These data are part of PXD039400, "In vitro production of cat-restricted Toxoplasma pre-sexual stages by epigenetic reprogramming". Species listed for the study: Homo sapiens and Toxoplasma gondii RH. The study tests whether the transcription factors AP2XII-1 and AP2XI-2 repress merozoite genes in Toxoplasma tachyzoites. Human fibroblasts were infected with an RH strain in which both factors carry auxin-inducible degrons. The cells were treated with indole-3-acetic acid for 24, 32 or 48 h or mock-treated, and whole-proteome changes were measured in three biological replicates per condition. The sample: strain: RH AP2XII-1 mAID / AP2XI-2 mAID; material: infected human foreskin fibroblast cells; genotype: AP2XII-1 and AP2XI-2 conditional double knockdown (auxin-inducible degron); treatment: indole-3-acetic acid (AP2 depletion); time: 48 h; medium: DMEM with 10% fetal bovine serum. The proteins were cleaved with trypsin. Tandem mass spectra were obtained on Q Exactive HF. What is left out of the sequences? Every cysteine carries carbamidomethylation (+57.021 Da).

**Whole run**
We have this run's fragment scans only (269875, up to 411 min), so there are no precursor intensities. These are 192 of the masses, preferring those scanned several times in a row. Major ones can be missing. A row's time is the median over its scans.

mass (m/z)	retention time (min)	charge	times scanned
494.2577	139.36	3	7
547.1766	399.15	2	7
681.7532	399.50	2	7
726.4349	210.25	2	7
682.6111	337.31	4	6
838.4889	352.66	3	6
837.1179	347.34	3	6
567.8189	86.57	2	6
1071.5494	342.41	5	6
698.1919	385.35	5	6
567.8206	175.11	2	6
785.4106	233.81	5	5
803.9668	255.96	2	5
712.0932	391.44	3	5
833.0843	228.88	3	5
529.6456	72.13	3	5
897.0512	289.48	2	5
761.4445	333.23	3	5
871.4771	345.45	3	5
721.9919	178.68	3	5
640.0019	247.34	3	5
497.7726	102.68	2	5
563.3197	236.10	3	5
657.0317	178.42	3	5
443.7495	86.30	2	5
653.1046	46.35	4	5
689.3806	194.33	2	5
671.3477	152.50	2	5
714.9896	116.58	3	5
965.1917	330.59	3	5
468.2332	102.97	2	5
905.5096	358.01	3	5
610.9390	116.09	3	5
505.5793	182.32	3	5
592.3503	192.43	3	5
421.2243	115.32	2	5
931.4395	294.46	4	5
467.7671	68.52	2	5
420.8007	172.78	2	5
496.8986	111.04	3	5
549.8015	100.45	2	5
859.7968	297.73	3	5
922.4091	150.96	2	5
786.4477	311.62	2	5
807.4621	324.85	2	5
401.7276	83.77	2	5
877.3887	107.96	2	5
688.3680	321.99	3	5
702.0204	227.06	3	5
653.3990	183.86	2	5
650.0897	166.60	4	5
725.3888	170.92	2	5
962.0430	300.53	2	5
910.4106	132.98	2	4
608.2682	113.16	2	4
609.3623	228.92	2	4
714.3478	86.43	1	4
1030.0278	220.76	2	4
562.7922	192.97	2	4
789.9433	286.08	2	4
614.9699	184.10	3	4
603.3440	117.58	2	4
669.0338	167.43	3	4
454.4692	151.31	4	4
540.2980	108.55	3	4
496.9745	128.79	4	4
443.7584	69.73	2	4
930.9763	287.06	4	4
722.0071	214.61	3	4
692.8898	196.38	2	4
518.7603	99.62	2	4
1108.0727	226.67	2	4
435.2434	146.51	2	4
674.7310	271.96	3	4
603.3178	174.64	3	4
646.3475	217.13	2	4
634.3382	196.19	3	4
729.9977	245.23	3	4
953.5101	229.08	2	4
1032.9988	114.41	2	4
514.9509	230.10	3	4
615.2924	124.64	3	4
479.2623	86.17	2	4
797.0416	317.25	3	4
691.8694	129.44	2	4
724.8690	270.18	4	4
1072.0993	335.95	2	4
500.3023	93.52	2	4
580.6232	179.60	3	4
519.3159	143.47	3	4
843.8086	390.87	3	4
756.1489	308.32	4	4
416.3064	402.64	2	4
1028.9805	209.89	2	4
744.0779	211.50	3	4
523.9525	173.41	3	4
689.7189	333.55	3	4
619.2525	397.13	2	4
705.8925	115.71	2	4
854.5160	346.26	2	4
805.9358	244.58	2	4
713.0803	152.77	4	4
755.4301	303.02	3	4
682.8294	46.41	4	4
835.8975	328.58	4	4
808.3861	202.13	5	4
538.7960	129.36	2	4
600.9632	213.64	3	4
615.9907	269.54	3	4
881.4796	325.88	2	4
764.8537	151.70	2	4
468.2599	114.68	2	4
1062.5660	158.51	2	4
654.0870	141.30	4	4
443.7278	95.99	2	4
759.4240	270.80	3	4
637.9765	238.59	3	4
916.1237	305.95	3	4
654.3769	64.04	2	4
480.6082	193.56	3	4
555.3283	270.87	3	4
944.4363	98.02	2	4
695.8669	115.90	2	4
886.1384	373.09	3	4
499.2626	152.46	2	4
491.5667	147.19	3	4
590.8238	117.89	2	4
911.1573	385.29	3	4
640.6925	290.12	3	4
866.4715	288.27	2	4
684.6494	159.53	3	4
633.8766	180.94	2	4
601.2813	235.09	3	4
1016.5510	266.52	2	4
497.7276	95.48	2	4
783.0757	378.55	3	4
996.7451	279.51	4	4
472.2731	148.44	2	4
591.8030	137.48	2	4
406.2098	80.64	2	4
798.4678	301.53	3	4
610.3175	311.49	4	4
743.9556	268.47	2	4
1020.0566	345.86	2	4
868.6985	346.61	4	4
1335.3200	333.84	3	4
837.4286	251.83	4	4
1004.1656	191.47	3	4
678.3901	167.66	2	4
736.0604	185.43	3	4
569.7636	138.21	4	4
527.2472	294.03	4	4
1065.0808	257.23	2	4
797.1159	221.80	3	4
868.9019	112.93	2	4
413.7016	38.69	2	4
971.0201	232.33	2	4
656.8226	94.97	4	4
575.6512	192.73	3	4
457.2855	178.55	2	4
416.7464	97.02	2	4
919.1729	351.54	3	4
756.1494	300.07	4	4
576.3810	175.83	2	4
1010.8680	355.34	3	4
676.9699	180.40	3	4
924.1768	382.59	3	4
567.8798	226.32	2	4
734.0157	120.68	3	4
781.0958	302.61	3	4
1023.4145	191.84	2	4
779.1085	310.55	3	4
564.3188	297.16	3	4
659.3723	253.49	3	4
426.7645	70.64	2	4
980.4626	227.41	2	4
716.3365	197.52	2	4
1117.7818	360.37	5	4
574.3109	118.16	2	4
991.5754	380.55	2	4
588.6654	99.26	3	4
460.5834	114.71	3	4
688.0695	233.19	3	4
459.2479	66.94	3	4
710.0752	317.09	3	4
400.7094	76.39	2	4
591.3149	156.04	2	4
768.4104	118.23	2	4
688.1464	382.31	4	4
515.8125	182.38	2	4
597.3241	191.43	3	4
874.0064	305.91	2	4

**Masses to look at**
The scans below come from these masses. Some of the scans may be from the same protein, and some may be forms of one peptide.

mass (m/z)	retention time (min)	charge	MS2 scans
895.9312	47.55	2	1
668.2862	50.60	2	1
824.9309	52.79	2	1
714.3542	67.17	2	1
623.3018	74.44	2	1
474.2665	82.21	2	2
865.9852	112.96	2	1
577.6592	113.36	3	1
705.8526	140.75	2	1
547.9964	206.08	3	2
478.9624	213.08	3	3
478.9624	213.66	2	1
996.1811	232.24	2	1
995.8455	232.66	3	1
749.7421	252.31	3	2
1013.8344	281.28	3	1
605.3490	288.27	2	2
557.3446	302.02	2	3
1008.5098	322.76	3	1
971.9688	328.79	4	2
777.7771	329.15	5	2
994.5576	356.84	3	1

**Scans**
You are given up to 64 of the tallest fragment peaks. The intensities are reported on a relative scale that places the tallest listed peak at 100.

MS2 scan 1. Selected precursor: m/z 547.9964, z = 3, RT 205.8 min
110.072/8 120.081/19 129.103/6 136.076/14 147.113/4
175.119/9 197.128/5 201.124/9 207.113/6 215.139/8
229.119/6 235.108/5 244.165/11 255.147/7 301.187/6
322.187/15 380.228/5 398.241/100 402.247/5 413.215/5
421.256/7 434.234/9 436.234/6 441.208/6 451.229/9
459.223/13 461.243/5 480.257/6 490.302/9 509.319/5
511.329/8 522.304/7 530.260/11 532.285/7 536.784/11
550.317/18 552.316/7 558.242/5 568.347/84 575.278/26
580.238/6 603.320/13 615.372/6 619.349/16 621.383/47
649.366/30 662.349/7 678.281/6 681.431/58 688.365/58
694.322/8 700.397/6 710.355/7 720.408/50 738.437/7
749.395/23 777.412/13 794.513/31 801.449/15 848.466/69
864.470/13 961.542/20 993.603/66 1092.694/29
Candidates, best first:
#1 VELAHVAQLIGLPGPK [99%]
Fragment assignments:
y_1 +K 147.11
y_2 +P 244.17
y_3 +G 301.19
y_4 +P 398.24
y_5 +L 511.33
y_6 +G 568.35
y_7 +I 681.43
y_8 +L 794.51
y_10 +AQ 993.60
y_11 +V 1092.69
y_12(2+) +H 615.37
b_2 +VE 229.12
b_6 649.37
b_7 +A 720.41
b_8 +Q 848.47
b_9 +L 961.54
y_1-H2O 129.10
y_4-H2O 380.23
b_5-H2O 532.29
a_2 201.12
internal-LAH 322.19
internal-LAHV 421.26
internal-HVAQ 436.23
internal-ELAH 451.23
Imm-H 110.07

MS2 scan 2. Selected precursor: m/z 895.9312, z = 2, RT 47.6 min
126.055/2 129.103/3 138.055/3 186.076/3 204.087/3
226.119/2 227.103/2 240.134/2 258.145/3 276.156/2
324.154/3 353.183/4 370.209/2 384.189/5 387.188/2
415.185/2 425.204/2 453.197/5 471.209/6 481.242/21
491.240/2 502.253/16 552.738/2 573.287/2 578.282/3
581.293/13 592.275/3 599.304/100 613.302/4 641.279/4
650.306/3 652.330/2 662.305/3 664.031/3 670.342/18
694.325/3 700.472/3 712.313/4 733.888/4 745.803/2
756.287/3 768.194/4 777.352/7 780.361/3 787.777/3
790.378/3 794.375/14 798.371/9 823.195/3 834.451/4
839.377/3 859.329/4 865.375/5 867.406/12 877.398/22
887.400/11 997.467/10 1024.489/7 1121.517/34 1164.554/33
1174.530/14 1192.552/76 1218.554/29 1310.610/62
Candidates, best first:
#1 PPSAQPSETPEAPPEEK [99%]
Fragment assignments:
y_2 +EK 276.16
y_4 +PE 502.25
y_5 +P 599.30
y_6 +A 670.34
y_12 1310.61
b_4 353.18
b_5 +Q 481.24
b_8 +PSE 794.38
b_11 +TPE 1121.52
b_12 +A 1192.55
y_1-H2O 129.10
y_2-H2O 258.15
y_3-H2O 387.19
y_5-H2O 581.29
y_6-H2O 652.33
a_12 1164.55
internal-QP 226.12
internal-PE 227.10
internal-PPE 324.15
internal-PSAQ 384.19
internal-PSET 415.19
internal-PPEE 453.20
internal-PSETPE 641.28

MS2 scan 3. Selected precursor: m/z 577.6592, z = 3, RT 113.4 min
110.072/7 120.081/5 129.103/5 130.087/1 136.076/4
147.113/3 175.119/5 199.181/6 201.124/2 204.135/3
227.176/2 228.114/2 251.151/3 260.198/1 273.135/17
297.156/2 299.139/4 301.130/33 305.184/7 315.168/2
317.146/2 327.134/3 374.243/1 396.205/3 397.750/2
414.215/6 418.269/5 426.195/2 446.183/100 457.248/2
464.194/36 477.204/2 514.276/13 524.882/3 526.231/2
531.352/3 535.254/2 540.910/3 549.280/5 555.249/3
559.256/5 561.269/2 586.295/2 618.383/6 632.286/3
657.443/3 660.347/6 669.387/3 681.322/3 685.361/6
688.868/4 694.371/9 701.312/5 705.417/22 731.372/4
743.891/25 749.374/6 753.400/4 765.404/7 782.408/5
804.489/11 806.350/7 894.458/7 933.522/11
Candidates, best first:
#1 ILQGKEEEVSSLLTGK [99%]
Fragment assignments:
y_1 +K 147.11
y_2 +G 204.14
y_3 +T 305.18
y_4 +L 418.27
y_5 +L 531.35
y_6 +S 618.38
y_7 +S 705.42
y_8 +V 804.49
y_9 +E 933.52
y_13(2+) 688.87
b_2 +IL 227.18
b_6 669.39
y_1-H2O 129.10
y_1-NH3 130.09
y_4-NH3(2+) 201.12
y_14-H2O(2+) 743.89
a_2 199.18
internal-GKE-H2O 297.16
internal-GKE 315.17

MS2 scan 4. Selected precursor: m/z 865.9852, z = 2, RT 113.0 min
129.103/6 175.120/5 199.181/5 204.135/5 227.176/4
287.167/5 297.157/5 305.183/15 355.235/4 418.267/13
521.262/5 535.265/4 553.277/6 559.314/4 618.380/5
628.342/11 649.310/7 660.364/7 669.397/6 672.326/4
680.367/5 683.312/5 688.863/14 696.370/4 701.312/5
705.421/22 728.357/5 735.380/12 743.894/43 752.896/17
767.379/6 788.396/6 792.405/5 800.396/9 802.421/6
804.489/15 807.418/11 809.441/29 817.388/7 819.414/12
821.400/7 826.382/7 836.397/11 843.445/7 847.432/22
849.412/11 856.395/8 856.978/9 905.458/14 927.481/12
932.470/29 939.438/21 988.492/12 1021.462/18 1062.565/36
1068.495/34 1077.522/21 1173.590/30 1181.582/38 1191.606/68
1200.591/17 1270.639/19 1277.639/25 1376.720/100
Same neutral mass as scan 3, at another charge and at about the same time. Recurring here: that scan's b_6, y_2, y_3, y_4, y_6, y_7, y_8 and y_13(2+).
Candidates, best first:
#1 ILQGKEEEVSSLLTGK [99%]
Fragment assignments:
y_2 +GK 204.14
y_3 +T 305.18
y_4 +L 418.27
y_6 +SL 618.38
y_7 +S 705.42
y_8 +V 804.49
y_10 +EE 1062.57
y_11 +E 1191.61
y_12(2+) +K 660.36
y_13 +G 1376.72
y_13(2+) 688.86
y_14(2+) +Q 752.90
y_15(2+) +L 809.44
b_2 +IL 227.18
b_3 +Q 355.24
b_6 +GKE 669.40
b_8 +EE 927.48
b_11 +VSS 1200.59
y_1-H2O 129.10
y_3-H2O 287.17
y_11-H2O 1173.59
y_13-NH3(2+) 680.37
y_14-H2O(2+) 743.89
a_2 199.18
prec-H2O(2+) 856.98

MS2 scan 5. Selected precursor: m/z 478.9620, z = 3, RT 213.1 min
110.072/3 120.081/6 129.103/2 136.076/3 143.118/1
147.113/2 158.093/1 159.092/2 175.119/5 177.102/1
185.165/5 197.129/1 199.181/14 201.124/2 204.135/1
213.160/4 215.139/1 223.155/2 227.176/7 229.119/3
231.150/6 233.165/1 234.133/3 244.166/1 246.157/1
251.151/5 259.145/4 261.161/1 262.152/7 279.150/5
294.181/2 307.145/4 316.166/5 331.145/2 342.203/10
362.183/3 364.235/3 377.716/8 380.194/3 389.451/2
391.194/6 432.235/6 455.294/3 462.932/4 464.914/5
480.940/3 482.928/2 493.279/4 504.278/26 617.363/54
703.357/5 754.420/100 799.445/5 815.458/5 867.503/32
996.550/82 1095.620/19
Candidates, best first:
#1 LLLVEIHLIESR [99%]
Fragment assignments:
y_1 +R 175.12
y_2 +S 262.15
y_3 +E 391.19
y_4 +I 504.28
y_5 +L 617.36
y_6 +H 754.42
y_6(2+) 377.72
y_7 +I 867.50
y_8 +E 996.55
y_9 +V 1095.62
b_2 +LL 227.18
y_1-NH3 158.09
a_2 199.18
internal-LV-CO 185.17
internal-VE-CO 201.12
internal-LV 213.16
internal-IH-CO 223.16
internal-VE 229.12
internal-IH 251.15
internal-LVE 342.20
internal-EIH-H2O 362.18
internal-IHL 364.24
internal-EIH 380.19
internal-EIHL 493.28
Imm-H 110.07

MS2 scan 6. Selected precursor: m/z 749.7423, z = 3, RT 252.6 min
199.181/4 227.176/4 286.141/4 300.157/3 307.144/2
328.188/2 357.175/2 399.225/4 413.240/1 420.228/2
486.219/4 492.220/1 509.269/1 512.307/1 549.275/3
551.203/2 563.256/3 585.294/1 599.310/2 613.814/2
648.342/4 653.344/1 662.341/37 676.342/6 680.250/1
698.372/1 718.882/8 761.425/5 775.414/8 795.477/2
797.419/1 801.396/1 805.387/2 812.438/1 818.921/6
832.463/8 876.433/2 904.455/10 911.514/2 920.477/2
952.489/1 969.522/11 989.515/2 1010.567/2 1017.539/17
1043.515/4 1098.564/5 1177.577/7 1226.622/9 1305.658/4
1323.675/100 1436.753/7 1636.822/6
Candidates, best first:
#1 ILVDAVAELPGAEHALVELCK [99%]
Fragment assignments:
y_2 +CK 307.14
y_3 +L 420.23
y_4 +E 549.28
y_5 +V 648.34
y_6 +L 761.43
y_7 +A 832.46
y_8 +H 969.52
y_9 +E 1098.56
y_11 +GA 1226.62
y_11(2+) 613.81
y_12 +P 1323.68
y_12(2+) 662.34
y_13 +L 1436.75
y_13(2+) 718.88
y_15(2+) +AE 818.92
b_2 +IL 227.18
b_5 +VDA 512.31
y_8-NH3 952.49
y_12-H2O 1305.66
y_12-H2O(2+) 653.34
a_2 199.18
internal-VDA 286.14
internal-VAE 300.16
internal-LVD 328.19
internal-DAVA 357.18
internal-LVDA 399.23
internal-VAEL 413.24
internal-PGAEH 492.22
internal-PGAEHA 563.26

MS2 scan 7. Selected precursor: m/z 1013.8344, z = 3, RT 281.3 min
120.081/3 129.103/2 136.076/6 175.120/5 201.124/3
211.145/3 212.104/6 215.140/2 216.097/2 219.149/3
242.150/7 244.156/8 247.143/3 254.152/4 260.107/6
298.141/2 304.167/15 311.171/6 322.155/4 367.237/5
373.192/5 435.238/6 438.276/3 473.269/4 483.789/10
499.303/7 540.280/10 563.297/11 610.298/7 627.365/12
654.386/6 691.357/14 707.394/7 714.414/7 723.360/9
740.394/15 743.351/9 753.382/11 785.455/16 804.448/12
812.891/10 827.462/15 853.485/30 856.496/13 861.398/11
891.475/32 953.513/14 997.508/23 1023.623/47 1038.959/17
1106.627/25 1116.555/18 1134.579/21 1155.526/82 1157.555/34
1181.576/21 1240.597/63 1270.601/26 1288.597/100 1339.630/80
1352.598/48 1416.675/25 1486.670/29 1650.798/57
Candidates, best first:
#1 LQEQGIALLASLYASQGDCESLQQLM(+15.99)R via the M+1 peak [55%]
#2 LQEQGIALLASLYASQ(+0.98)GDCESLQQLM(+15.99)R [30%]
Fragment assignments (top candidate):
y_1 +R 175.12
y_2 +M(+15.99) 322.16
y_3 +L 435.24
y_4 +Q 563.30
y_5 +Q 691.36
y_6 +L 804.45
y_7 +S 891.48
y_11 1352.60
b_2 +LQ 242.15
b_7 740.39
b_8 +L 853.49
y_4-CH4SO 499.30
y_9-CH4SO 1116.56
y_11-CH4SO 1288.60
b_7-NH3 723.36
b_11-H2O 1106.63
Imm-Y 136.08

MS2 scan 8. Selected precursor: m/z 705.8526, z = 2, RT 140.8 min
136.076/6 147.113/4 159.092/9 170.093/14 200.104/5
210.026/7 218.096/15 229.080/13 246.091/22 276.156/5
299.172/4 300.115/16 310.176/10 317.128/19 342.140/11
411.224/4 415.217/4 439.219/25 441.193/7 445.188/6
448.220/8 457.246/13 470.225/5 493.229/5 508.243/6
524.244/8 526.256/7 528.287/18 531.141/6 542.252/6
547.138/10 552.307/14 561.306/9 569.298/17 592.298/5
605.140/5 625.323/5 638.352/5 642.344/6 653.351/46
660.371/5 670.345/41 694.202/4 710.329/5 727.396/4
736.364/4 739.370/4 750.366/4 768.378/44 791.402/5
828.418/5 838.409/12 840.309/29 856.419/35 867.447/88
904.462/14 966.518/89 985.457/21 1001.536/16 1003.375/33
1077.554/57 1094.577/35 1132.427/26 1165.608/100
Candidates, best first:
#1 NMAQVVDTLYEK [99%]
Fragment assignments:
y_1 +K 147.11
y_2 +E 276.16
y_3 +Y 439.22
y_4 +L 552.31
y_5 +T 653.35
y_6 +D 768.38
y_7 +V 867.45
y_8 +V 966.52
y_9 +Q 1094.58
y_10 +A 1165.61
b_2 +NM 246.09
b_3 +A 317.13
b_4 +Q 445.19
y_6-H2O 750.37
y_9-NH3 1077.55
a_2 218.10
internal-AQ 200.10
internal-AQV 299.17
internal-VVDT 415.22
internal-DTLY 493.23
Imm-Y 136.08

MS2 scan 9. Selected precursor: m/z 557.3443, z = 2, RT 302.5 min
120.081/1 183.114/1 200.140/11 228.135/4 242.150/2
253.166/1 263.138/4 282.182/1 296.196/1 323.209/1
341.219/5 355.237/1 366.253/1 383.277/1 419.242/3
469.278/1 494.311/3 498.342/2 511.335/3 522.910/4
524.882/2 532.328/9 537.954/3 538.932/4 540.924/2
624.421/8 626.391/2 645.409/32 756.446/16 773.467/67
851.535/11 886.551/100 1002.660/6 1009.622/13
Candidates, best first:
#1 NLLQLLRPF [99%]
Fragment assignments:
y_2 +PF 263.14
y_3 +R 419.24
y_4 +L 532.33
y_5 +L 645.41
y_5(2+) 323.21
y_6 +Q 773.47
y_7 +L 886.55
b_2 +NL 228.14
b_3 +L 341.22
b_4 +Q 469.28
y_6-NH3 756.45
a_2 200.14
internal-LQ 242.15
internal-LLQ 355.24
internal-LLR 383.28
internal-QLLR 511.34
Imm-F 120.08

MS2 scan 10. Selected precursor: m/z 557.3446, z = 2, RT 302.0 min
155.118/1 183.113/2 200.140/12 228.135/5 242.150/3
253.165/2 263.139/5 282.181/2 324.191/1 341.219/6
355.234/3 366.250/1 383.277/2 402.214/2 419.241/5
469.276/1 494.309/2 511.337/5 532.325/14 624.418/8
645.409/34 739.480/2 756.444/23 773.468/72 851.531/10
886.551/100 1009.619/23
The same precursor as scan 9. The peaks in common include scan 9's b_3, b_4, y_2, y_3, y_4, y_5, y_6 and y_7.
Candidates, best first:
#1 NLLQLLRPF [99%]
Fragment assignments:
y_2 +PF 263.14
y_3 +R 419.24
y_4 +L 532.33
y_5 +L 645.41
y_6 +Q 773.47
y_7 +L 886.55
b_2 +NL 228.14
b_3 +L 341.22
b_4 +Q 469.28
y_3-NH3 402.21
y_6-NH3 756.44
b_3-NH3 324.19
a_2 200.14
internal-LQ 242.15
internal-LLQ 355.23
internal-LLR 383.28
internal-QLLR 511.34

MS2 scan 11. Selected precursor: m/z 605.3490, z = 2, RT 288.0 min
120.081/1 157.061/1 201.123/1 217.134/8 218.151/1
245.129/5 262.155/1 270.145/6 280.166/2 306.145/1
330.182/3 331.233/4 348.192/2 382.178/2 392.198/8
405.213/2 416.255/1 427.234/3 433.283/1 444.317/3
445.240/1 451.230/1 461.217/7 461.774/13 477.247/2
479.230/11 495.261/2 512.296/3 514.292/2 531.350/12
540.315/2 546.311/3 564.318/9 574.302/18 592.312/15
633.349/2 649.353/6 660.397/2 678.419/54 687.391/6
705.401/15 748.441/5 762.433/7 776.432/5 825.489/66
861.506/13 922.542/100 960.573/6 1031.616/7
Candidates, best first:
#1 SSLPFFSLLAK [99%]
Fragment assignments:
y_2 +AK 218.15
y_3 +L 331.23
y_4 +L 444.32
y_5 +S 531.35
y_6 +F 678.42
y_7 +F 825.49
y_8 +P 922.54
y_8(2+) 461.77
y_2-NH3 201.12
b_2-H2O 157.06
b_3-H2O 270.15
internal-PF-CO 217.13
internal-PF 245.13
internal-FSL-H2O 330.18
internal-FSL 348.19
internal-FFS 382.18
internal-PFF 392.20
internal-PFFS 479.23
internal-FFSL 495.26
internal-PFFSL 592.31
internal-PFFSLL 705.40
Imm-F 120.08
Likely interfering peptide: TNCVATLPVTVSFAVVLHHVTR [z=4] - y_4 512.30, y_5 649.35, y_6 762.43, y_7 861.51, y_8 960.57, y_9 1031.62

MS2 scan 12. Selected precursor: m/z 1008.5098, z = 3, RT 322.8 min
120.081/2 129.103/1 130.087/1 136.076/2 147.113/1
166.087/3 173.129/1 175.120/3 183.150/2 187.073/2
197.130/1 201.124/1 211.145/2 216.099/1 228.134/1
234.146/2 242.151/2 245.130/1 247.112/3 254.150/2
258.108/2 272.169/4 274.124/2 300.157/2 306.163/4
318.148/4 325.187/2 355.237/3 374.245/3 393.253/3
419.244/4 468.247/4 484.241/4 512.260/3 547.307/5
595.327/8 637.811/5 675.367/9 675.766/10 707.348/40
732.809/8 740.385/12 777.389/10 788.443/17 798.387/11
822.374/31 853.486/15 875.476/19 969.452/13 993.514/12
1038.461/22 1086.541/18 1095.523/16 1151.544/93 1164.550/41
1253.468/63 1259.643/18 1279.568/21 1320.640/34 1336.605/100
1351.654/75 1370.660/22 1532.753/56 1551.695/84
Candidates, best first:
#1 LQEQGIALLASLYASQGDCESLQQLMR via the M+1 peak [99%]
Fragment assignments:
y_1 +R 175.12
y_2 +M 306.16
y_3 +L 419.24
y_4 +Q 547.31
y_5 +Q 675.37
y_6 +L 788.44
y_7 +S 875.48
y_9 +CE 1164.55
y_10 +D 1279.57
y_11 +G 1336.61
y_13 +SQ 1551.70
b_2 +LQ 242.15
b_7 740.39
b_8 +L 853.49
internal-GIAL 355.24
Imm-Y 136.08

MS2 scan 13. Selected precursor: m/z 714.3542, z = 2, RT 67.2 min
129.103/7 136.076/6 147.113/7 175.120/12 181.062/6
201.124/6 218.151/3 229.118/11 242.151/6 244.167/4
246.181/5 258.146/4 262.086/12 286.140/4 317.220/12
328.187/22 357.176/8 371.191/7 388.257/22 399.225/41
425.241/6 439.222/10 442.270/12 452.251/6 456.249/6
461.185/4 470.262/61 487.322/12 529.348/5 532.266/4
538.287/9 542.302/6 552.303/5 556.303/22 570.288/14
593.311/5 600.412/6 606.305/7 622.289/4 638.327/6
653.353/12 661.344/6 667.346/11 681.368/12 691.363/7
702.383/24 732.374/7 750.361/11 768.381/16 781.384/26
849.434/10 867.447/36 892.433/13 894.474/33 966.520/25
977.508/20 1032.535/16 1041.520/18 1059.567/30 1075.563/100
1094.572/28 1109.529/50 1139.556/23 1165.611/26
Candidates, best first:
#1 NM(+15.99)AQVVDTLYEK via the M+1 peak [99%]
Fragment assignments:
y_1 +K 147.11
y_3 +YE 439.22
y_4 +L 552.30
y_5 +T 653.35
y_6 +D 768.38
y_7 +V 867.45
y_8 +V 966.52
y_9 +Q 1094.57
y_10 +A 1165.61
b_2 +NM(+15.99) 262.09
b_4 +AQ 461.19
y_1-H2O 129.10
y_2-H2O 258.15
y_6-H2O 750.36
y_7-H2O 849.43
Imm-Y 136.08

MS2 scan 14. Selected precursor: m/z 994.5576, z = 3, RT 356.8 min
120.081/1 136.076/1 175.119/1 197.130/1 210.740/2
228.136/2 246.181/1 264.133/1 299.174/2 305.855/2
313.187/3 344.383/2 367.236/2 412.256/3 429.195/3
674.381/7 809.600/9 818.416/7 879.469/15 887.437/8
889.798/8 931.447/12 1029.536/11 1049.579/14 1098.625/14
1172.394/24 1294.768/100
Candidates, best first:
#1 LAQVYVQLGM(+15.99)LQQAQPVLQQLLQEVK [60%]
#2 another sequence or form [40%]
Fragment assignments:
y_2 +VK 246.18
y_11 1294.77
b_3 +LAQ 313.19
b_4 +V 412.26
b_6 +YV 674.38
internal-PV 197.13
internal-QV 228.14
Imm-Y 136.08

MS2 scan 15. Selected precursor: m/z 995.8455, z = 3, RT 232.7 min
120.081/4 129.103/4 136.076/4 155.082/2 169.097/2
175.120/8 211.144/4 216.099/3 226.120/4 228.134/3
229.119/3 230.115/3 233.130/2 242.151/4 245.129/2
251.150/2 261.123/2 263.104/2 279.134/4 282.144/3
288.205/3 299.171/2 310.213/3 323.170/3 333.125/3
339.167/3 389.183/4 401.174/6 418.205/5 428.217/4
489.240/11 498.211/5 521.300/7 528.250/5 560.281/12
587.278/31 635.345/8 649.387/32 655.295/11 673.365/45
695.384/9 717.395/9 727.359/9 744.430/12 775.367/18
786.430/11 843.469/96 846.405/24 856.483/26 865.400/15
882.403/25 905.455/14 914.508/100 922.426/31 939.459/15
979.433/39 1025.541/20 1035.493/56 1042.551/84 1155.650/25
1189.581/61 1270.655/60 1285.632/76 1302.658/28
Candidates, best first:
#1 TNANAIHCPPLLQGDIDLQAGILAAQDR [99%]
Fragment assignments:
y_1 +R 175.12
y_3 +QD 418.21
y_4 +A 489.24
y_4(2+) 245.13
y_5 +A 560.28
y_6 +L 673.37
y_8 +GI 843.47
y_9 +A 914.51
y_10 +Q 1042.55
y_11 +L 1155.65
b_2 +TN 216.10
b_4 +AN 401.17
b_8 882.40
b_9 +P 979.43
b_11 +PL 1189.58
b_12 +L 1302.66
y_10-NH3 1025.54
b_12-NH3 1285.63
internal-PL 211.14
internal-DI 229.12
internal-LQ 242.15
internal-IH 251.15
internal-NAI 299.17
internal-DLQA 428.22

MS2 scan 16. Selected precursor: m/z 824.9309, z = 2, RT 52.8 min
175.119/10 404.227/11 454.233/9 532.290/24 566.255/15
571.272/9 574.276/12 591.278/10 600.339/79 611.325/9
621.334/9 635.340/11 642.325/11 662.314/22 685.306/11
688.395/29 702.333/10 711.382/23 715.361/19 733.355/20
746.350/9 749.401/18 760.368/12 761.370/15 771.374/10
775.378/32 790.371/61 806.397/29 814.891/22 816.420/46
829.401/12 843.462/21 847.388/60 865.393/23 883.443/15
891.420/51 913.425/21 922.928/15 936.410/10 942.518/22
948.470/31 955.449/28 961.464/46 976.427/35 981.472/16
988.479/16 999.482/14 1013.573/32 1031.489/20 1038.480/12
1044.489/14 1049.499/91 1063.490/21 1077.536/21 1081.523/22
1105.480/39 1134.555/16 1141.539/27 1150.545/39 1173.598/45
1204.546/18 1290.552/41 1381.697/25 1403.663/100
Candidates, best first:
#1 LAYQCAVKDPQVEK [75%]
#2 HIELQQPDRPPYR [10%]
#3 another sequence or form [15%]
Fragment assignments (top candidate):
y_5 600.34
y_6 +D 715.36
y_7 +K 843.46
y_8 +V 942.52
y_9 +A 1013.57
y_10 +C 1173.60
b_7 806.40
b_9 +KD 1049.50
y_11-H2O(2+) 642.33
b_9-H2O 1031.49
prec-NH3(2+) 816.42
internal-PQVE 454.23

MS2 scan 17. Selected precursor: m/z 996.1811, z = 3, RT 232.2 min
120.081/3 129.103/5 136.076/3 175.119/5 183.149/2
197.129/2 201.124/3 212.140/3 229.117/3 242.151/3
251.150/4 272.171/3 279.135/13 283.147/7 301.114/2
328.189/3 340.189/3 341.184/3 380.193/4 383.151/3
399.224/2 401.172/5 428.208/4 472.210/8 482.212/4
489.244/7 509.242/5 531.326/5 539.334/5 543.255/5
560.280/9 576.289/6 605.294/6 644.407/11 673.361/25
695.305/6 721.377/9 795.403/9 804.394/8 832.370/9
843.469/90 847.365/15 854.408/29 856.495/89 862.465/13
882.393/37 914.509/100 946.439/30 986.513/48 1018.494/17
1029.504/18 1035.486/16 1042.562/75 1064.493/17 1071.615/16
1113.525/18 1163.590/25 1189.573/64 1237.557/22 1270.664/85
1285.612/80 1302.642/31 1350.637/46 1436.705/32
Candidates, best first:
#1 TNANAIHCPPLLQGDIDLQAGILAAQDR via the M+1 peak [85%]
#2 another sequence or form [15%]
Fragment assignments:
y_1 +R 175.12
y_4 +AQD 489.24
y_5 +A 560.28
y_6 +L 673.36
y_8 +GI 843.47
y_9 +A 914.51
y_10 +Q 1042.56
y_12 +DL 1270.66
b_4 401.17
b_5 +A 472.21
b_8 +IHC 882.39
b_11 +PPL 1189.57
b_12 +L 1302.64
y_5-NH3 543.26
b_12-NH3 1285.61
internal-DI-CO 201.12
internal-DI 229.12
internal-LQ 242.15
internal-IH 251.15
internal-QGD 301.11

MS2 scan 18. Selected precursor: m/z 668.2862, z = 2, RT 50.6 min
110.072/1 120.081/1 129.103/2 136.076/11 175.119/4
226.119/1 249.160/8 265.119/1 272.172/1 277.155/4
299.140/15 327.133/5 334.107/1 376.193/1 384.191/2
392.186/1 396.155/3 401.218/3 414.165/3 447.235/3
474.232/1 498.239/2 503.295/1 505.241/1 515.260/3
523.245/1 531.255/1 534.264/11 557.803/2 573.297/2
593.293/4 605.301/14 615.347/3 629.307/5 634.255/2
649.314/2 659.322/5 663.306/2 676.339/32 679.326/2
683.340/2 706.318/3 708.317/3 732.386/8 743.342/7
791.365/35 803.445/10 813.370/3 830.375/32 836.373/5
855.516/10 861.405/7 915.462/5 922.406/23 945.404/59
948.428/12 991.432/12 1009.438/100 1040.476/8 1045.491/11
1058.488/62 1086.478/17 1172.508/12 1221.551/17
Candidates, best first:
#1 YYSMDAASASNR [99%]
Fragment assignments:
y_1 +R 175.12
y_3 +SN 376.19
y_4 +A 447.24
y_5 +S 534.26
y_6 +A 605.30
y_7 +A 676.34
y_8 +D 791.37
y_9 +M 922.41
y_10 +S 1009.44
y_11 +Y 1172.51
b_2 +YY 327.13
b_3 +S 414.17
y_10-H2O 991.43
b_3-H2O 396.16
a_2 299.14
internal-SMD 334.11
Imm-Y 136.08

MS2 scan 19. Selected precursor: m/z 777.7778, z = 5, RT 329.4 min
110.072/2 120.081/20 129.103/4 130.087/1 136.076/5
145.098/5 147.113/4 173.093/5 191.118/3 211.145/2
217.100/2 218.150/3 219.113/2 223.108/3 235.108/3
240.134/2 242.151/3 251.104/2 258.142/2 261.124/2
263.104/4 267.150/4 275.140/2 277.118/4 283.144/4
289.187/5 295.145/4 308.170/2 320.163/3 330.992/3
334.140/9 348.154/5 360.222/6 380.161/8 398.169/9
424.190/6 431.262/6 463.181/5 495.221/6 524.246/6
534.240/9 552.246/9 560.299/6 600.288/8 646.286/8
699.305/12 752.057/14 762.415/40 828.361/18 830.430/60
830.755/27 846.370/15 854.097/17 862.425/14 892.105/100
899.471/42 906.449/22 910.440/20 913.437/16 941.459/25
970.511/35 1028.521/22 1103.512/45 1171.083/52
Candidates, best first:
#1 TAFSYFFEAFDAFSAQDAAHHSQRPPSAAGAAVAAAAK [90%]
Fragment assignments:
y_1 +K 147.11
y_2 +A 218.15
y_3 +A 289.19
y_3(2+) 145.10
y_4 +A 360.22
y_5 +A 431.26
y_17(2+) 762.42
y_19(2+) +HH 899.47
y_21(2+) +AA 970.51
y_24(3+) +AQD 752.06
y_25(2+) +S 1171.08
y_28(3+) +DAF 892.11
b_2 +TA 173.09
b_3 +F 320.16
y_1-H2O 129.10
y_1-NH3 130.09
b_5-H2O 552.25
b_6-H2O 699.31
b_7-H2O 846.37
internal-AF-CO 191.12
internal-AF 219.11
internal-SY-CO 223.11
internal-FS 235.11
internal-AAV 242.15
internal-SY 251.10
internal-FD 263.10
internal-FF-CO 267.15
internal-FE 277.12
internal-FF 295.15
internal-AFD 334.14
internal-FEA 348.15
internal-FSY-H2O 380.16
internal-FSY 398.17
internal-FFE 424.19
internal-EAFD 463.18
internal-FFEA 495.22
Imm-H 110.07
Imm-F 120.08
Imm-Y 136.08

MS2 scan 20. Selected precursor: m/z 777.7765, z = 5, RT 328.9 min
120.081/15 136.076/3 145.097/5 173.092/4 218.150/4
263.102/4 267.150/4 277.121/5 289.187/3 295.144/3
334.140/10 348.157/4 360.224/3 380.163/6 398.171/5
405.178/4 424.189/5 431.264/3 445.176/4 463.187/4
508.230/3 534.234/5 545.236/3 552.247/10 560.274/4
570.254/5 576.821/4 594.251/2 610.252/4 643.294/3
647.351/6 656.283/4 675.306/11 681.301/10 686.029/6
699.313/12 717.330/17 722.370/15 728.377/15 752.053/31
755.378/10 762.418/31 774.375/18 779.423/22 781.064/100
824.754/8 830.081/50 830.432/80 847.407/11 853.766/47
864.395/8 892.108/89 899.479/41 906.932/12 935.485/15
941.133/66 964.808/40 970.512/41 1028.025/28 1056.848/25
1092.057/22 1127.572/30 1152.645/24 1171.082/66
Same precursor as scan 19. Recurring here: that scan's y_4, y_5, y_17(2+), y_19(2+), y_21(2+), y_24(3+), y_25(2+) and y_28(3+).
Candidates, best first:
#1 TAFSYFFEAFDAFSAQDAAHHSQRPPSAAGAAVAAAAK [99%]
Fragment assignments:
y_2 +AK 218.15
y_3 +A 289.19
y_3(2+) 145.10
y_4 +A 360.22
y_5 +A 431.26
y_14 1152.65
y_14(2+) 576.82
y_17(2+) +SQR 762.42
y_19(2+) +HH 899.48
y_21(2+) +AA 970.51
y_21(3+) 647.35
y_22(2+) +D 1028.03
y_23(2+) +Q 1092.06
y_23(3+) 728.38
y_24(2+) +A 1127.57
y_24(3+) 752.05
y_25(2+) +S 1171.08
y_25(3+) 781.06
y_26(3+) +F 830.08
y_27(3+) +A 853.77
y_28(3+) +D 892.11
y_29(3+) +F 941.13
y_30(3+) +A 964.81
y_32(3+) +FE 1056.85
b_2 +TA 173.09
b_5 +FSY 570.25
b_6 +F 717.33
b_7 +F 864.40
b_5-H2O 552.25
b_6-H2O 699.31
prec-NH3(5+) 774.38
internal-FD 263.10
internal-FF-CO 267.15
internal-FE 277.12
internal-FF 295.14
internal-AFD 334.14
internal-FEA 348.16
internal-FSY-H2O 380.16
internal-FSY 398.17
internal-AFDA 405.18
internal-FFE 424.19
internal-FSYF 545.24
Imm-F 120.08
Imm-Y 136.08

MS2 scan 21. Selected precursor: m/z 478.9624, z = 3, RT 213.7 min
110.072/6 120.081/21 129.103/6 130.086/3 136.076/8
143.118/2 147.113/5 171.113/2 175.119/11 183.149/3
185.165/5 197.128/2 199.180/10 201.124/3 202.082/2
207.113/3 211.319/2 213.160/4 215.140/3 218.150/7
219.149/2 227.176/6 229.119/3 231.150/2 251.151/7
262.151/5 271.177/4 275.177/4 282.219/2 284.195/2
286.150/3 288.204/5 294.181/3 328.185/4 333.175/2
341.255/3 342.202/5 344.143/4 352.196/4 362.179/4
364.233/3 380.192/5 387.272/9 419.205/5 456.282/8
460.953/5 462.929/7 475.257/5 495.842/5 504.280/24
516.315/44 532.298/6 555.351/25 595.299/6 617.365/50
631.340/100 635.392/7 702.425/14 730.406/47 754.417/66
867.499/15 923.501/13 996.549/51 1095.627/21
The same precursor as scan 5. Recurring here: scan 5's y_1, y_2, y_4, y_5, y_6, y_7, y_8 and y_9.
Candidates, best first:
#1 LLLVEIHLIESR [99%]
Fragment assignments:
y_1 +R 175.12
y_2 +S 262.15
y_4 +IE 504.28
y_5 +L 617.37
y_6 +H 754.42
y_7 +I 867.50
y_8 +E 996.55
y_9 +V 1095.63
b_2 +LL 227.18
a_2 199.18
internal-LVE 342.20
internal-IHL 364.23
internal-EIH 380.19
Imm-H 110.07
Likely interfering peptide: KVLDVFVDEVLR [z=3] - y_2 288.20, b_3 341.26, y_3 387.27, b_4 456.28, y_4 516.32, b_5 555.35, y_5 631.34, y_6 730.41

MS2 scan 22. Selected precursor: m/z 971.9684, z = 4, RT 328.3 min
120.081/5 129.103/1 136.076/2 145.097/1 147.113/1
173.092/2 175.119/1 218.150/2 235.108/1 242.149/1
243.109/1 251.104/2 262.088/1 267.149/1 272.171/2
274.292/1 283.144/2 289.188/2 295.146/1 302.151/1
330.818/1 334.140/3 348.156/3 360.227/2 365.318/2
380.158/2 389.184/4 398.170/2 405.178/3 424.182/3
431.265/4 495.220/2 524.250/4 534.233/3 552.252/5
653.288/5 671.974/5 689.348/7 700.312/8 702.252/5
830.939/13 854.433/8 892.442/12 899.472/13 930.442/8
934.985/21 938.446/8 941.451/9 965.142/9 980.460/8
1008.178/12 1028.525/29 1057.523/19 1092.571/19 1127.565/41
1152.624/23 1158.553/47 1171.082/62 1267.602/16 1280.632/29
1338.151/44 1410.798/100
Same neutral mass as scan 20, at another charge. The peaks in common include that scan's y_3, y_3(2+), y_4, y_5, y_14, y_19(2+), y_24(2+) and y_25(2+).
Candidates, best first:
#1 TAFSYFFEAFDAFSAQDAAHHSQRPPSAAGAAVAAAAK [90%]
Fragment assignments:
y_1 +K 147.11
y_2 +A 218.15
y_3 +A 289.19
y_3(2+) 145.10
y_4 +A 360.23
y_5 +A 431.27
y_14 1152.62
y_18(2+) 830.94
y_19(2+) +H 899.47
y_20(2+) +A 934.99
y_24(2+) 1127.57
y_25(2+) +S 1171.08
b_2 +TA 173.09
y_1-H2O 129.10
b_3-H2O 302.15
b_4-H2O 389.18
b_5-H2O 552.25
internal-AAV 242.15
internal-AFD 334.14
internal-FEA 348.16
internal-FSY-H2O 380.16
internal-FSY 398.17
internal-AFDA 405.18
internal-FFEA 495.22
Imm-F 120.08
Imm-Y 136.08

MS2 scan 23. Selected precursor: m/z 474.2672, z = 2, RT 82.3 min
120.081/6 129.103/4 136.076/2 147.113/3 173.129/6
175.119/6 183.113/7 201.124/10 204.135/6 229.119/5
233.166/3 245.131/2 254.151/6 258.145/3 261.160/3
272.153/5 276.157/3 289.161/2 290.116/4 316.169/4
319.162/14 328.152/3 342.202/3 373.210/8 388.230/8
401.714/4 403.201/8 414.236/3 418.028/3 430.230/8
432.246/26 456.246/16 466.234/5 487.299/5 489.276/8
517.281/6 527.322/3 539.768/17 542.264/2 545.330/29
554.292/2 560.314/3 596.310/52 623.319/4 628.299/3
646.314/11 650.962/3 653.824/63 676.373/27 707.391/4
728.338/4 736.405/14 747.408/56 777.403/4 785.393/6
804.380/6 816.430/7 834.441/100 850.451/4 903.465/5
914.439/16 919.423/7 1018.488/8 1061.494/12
Candidates, best first:
#1 LSAMILDGK [99%]
Fragment assignments:
y_1 +K 147.11
y_2 +G 204.14
y_3 +D 319.16
y_4 +L 432.25
y_5 +I 545.33
y_6 +M 676.37
y_7 +A 747.41
y_8 +S 834.44
b_2 +LS 201.12
b_4 +AM 403.20
y_1-H2O 129.10
y_4-H2O 414.24
y_5-H2O 527.32
y_8-H2O 816.43
b_2-H2O 183.11
b_3-H2O 254.15
a_2 173.13
internal-LD 229.12
internal-MI 245.13
internal-SAM 290.12
internal-AMI 316.17
internal-ILD 342.20

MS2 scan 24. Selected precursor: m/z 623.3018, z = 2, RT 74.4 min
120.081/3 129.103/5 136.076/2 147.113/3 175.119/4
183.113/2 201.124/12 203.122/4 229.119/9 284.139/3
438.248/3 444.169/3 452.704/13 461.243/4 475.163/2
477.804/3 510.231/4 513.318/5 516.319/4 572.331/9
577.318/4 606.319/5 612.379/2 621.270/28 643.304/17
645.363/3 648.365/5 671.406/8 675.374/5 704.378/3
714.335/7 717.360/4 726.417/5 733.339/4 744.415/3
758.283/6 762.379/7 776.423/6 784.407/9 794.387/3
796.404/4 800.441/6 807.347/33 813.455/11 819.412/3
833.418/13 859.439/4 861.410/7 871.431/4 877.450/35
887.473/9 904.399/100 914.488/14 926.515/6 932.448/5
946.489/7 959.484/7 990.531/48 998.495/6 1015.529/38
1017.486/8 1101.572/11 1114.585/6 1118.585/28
Candidates, best first:
#1 EVIPWCQGEK [99%]
Fragment assignments:
y_1 +K 147.11
y_5 621.27
y_6 +W 807.35
y_7 +P 904.40
y_7(2+) 452.70
y_8 +I 1017.49
b_2 +EV 229.12
y_1-H2O 129.10
a_2 201.12
internal-PWC 444.17
internal-CQGE 475.16

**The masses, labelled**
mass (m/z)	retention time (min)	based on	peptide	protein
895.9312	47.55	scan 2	PPSAQPSETPEAPPEEK	PCI domain-containing protein (B9PN16)
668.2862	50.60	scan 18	YYSMDAASASNR	PCI domain-containing protein (B9PN16)
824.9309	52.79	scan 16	LAYQCAVKDPQVEK (uncertain)	PCI domain-containing protein (B9PN16), if the peptide is right
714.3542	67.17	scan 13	NM(+15.99)AQVVDTLYEK via the M+1 peak	PCI domain-containing protein (B9PN16)
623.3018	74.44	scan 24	EVIPWCQGEK	PCI domain-containing protein (B9PN16)
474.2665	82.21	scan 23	LSAMILDGK	PCI domain-containing protein (B9PN16)
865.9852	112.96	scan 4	ILQGKEEEVSSLLTGK	PCI domain-containing protein (B9PN16)
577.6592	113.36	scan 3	ILQGKEEEVSSLLTGK	PCI domain-containing protein (B9PN16)
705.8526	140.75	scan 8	NMAQVVDTLYEK	PCI domain-containing protein (B9PN16)
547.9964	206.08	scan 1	VELAHVAQLIGLPGPK	PCI domain-containing protein (B9PN16)
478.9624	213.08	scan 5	LLLVEIHLIESR	PCI domain-containing protein (B9PN16)
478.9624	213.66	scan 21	LLLVEIHLIESR	PCI domain-containing protein (B9PN16)
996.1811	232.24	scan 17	TNANAIHCPPLLQGDIDLQAGILAAQDR via the M+1 peak	PCI domain-containing protein (B9PN16)
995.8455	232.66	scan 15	TNANAIHCPPLLQGDIDLQAGILAAQDR	PCI domain-containing protein (B9PN16)
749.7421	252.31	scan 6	ILVDAVAELPGAEHALVELCK	PCI domain-containing protein (B9PN16)
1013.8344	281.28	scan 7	LQEQGIALLASLYASQGDCESLQQLM(+15.99)R via the M+1 peak (uncertain)	PCI domain-containing protein (B9PN16)
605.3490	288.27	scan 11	SSLPFFSLLAK	PCI domain-containing protein (B9PN16)
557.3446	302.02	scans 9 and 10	NLLQLLRPF	PCI domain-containing protein (B9PN16)
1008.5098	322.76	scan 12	LQEQGIALLASLYASQGDCESLQQLMR via the M+1 peak	PCI domain-containing protein (B9PN16)
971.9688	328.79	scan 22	TAFSYFFEAFDAFSAQDAAHHSQRPPSAAGAAVAAAAK	PCI domain-containing protein (B9PN16)
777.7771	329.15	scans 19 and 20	TAFSYFFEAFDAFSAQDAAHHSQRPPSAAGAAVAAAAK	PCI domain-containing protein (B9PN16)
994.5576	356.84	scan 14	LAQVYVQLGM(+15.99)LQQAQPVLQQLLQEVK (uncertain)	PCI domain-containing protein (B9PN16), if the peptide is right

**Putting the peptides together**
- Scans 1, 2, 3, 4, 5, 6, 7, 8, 9, 10, 11, 12, 13, 15, 17, 18, 19, 20, 21, 22, 23 and 24: 14 peptides of PCI domain-containing protein (BN1205_068740, B9PN16, Toxoplasma gondii). These scans cover residues 2-18, 84-121, 130-160, 203-214, 234-261, 265-302, 324-339, 344-355, 418-426, 429-444, 449-457 and 490-501 of its 506 residues. Scans 14 and 16 may belong here too.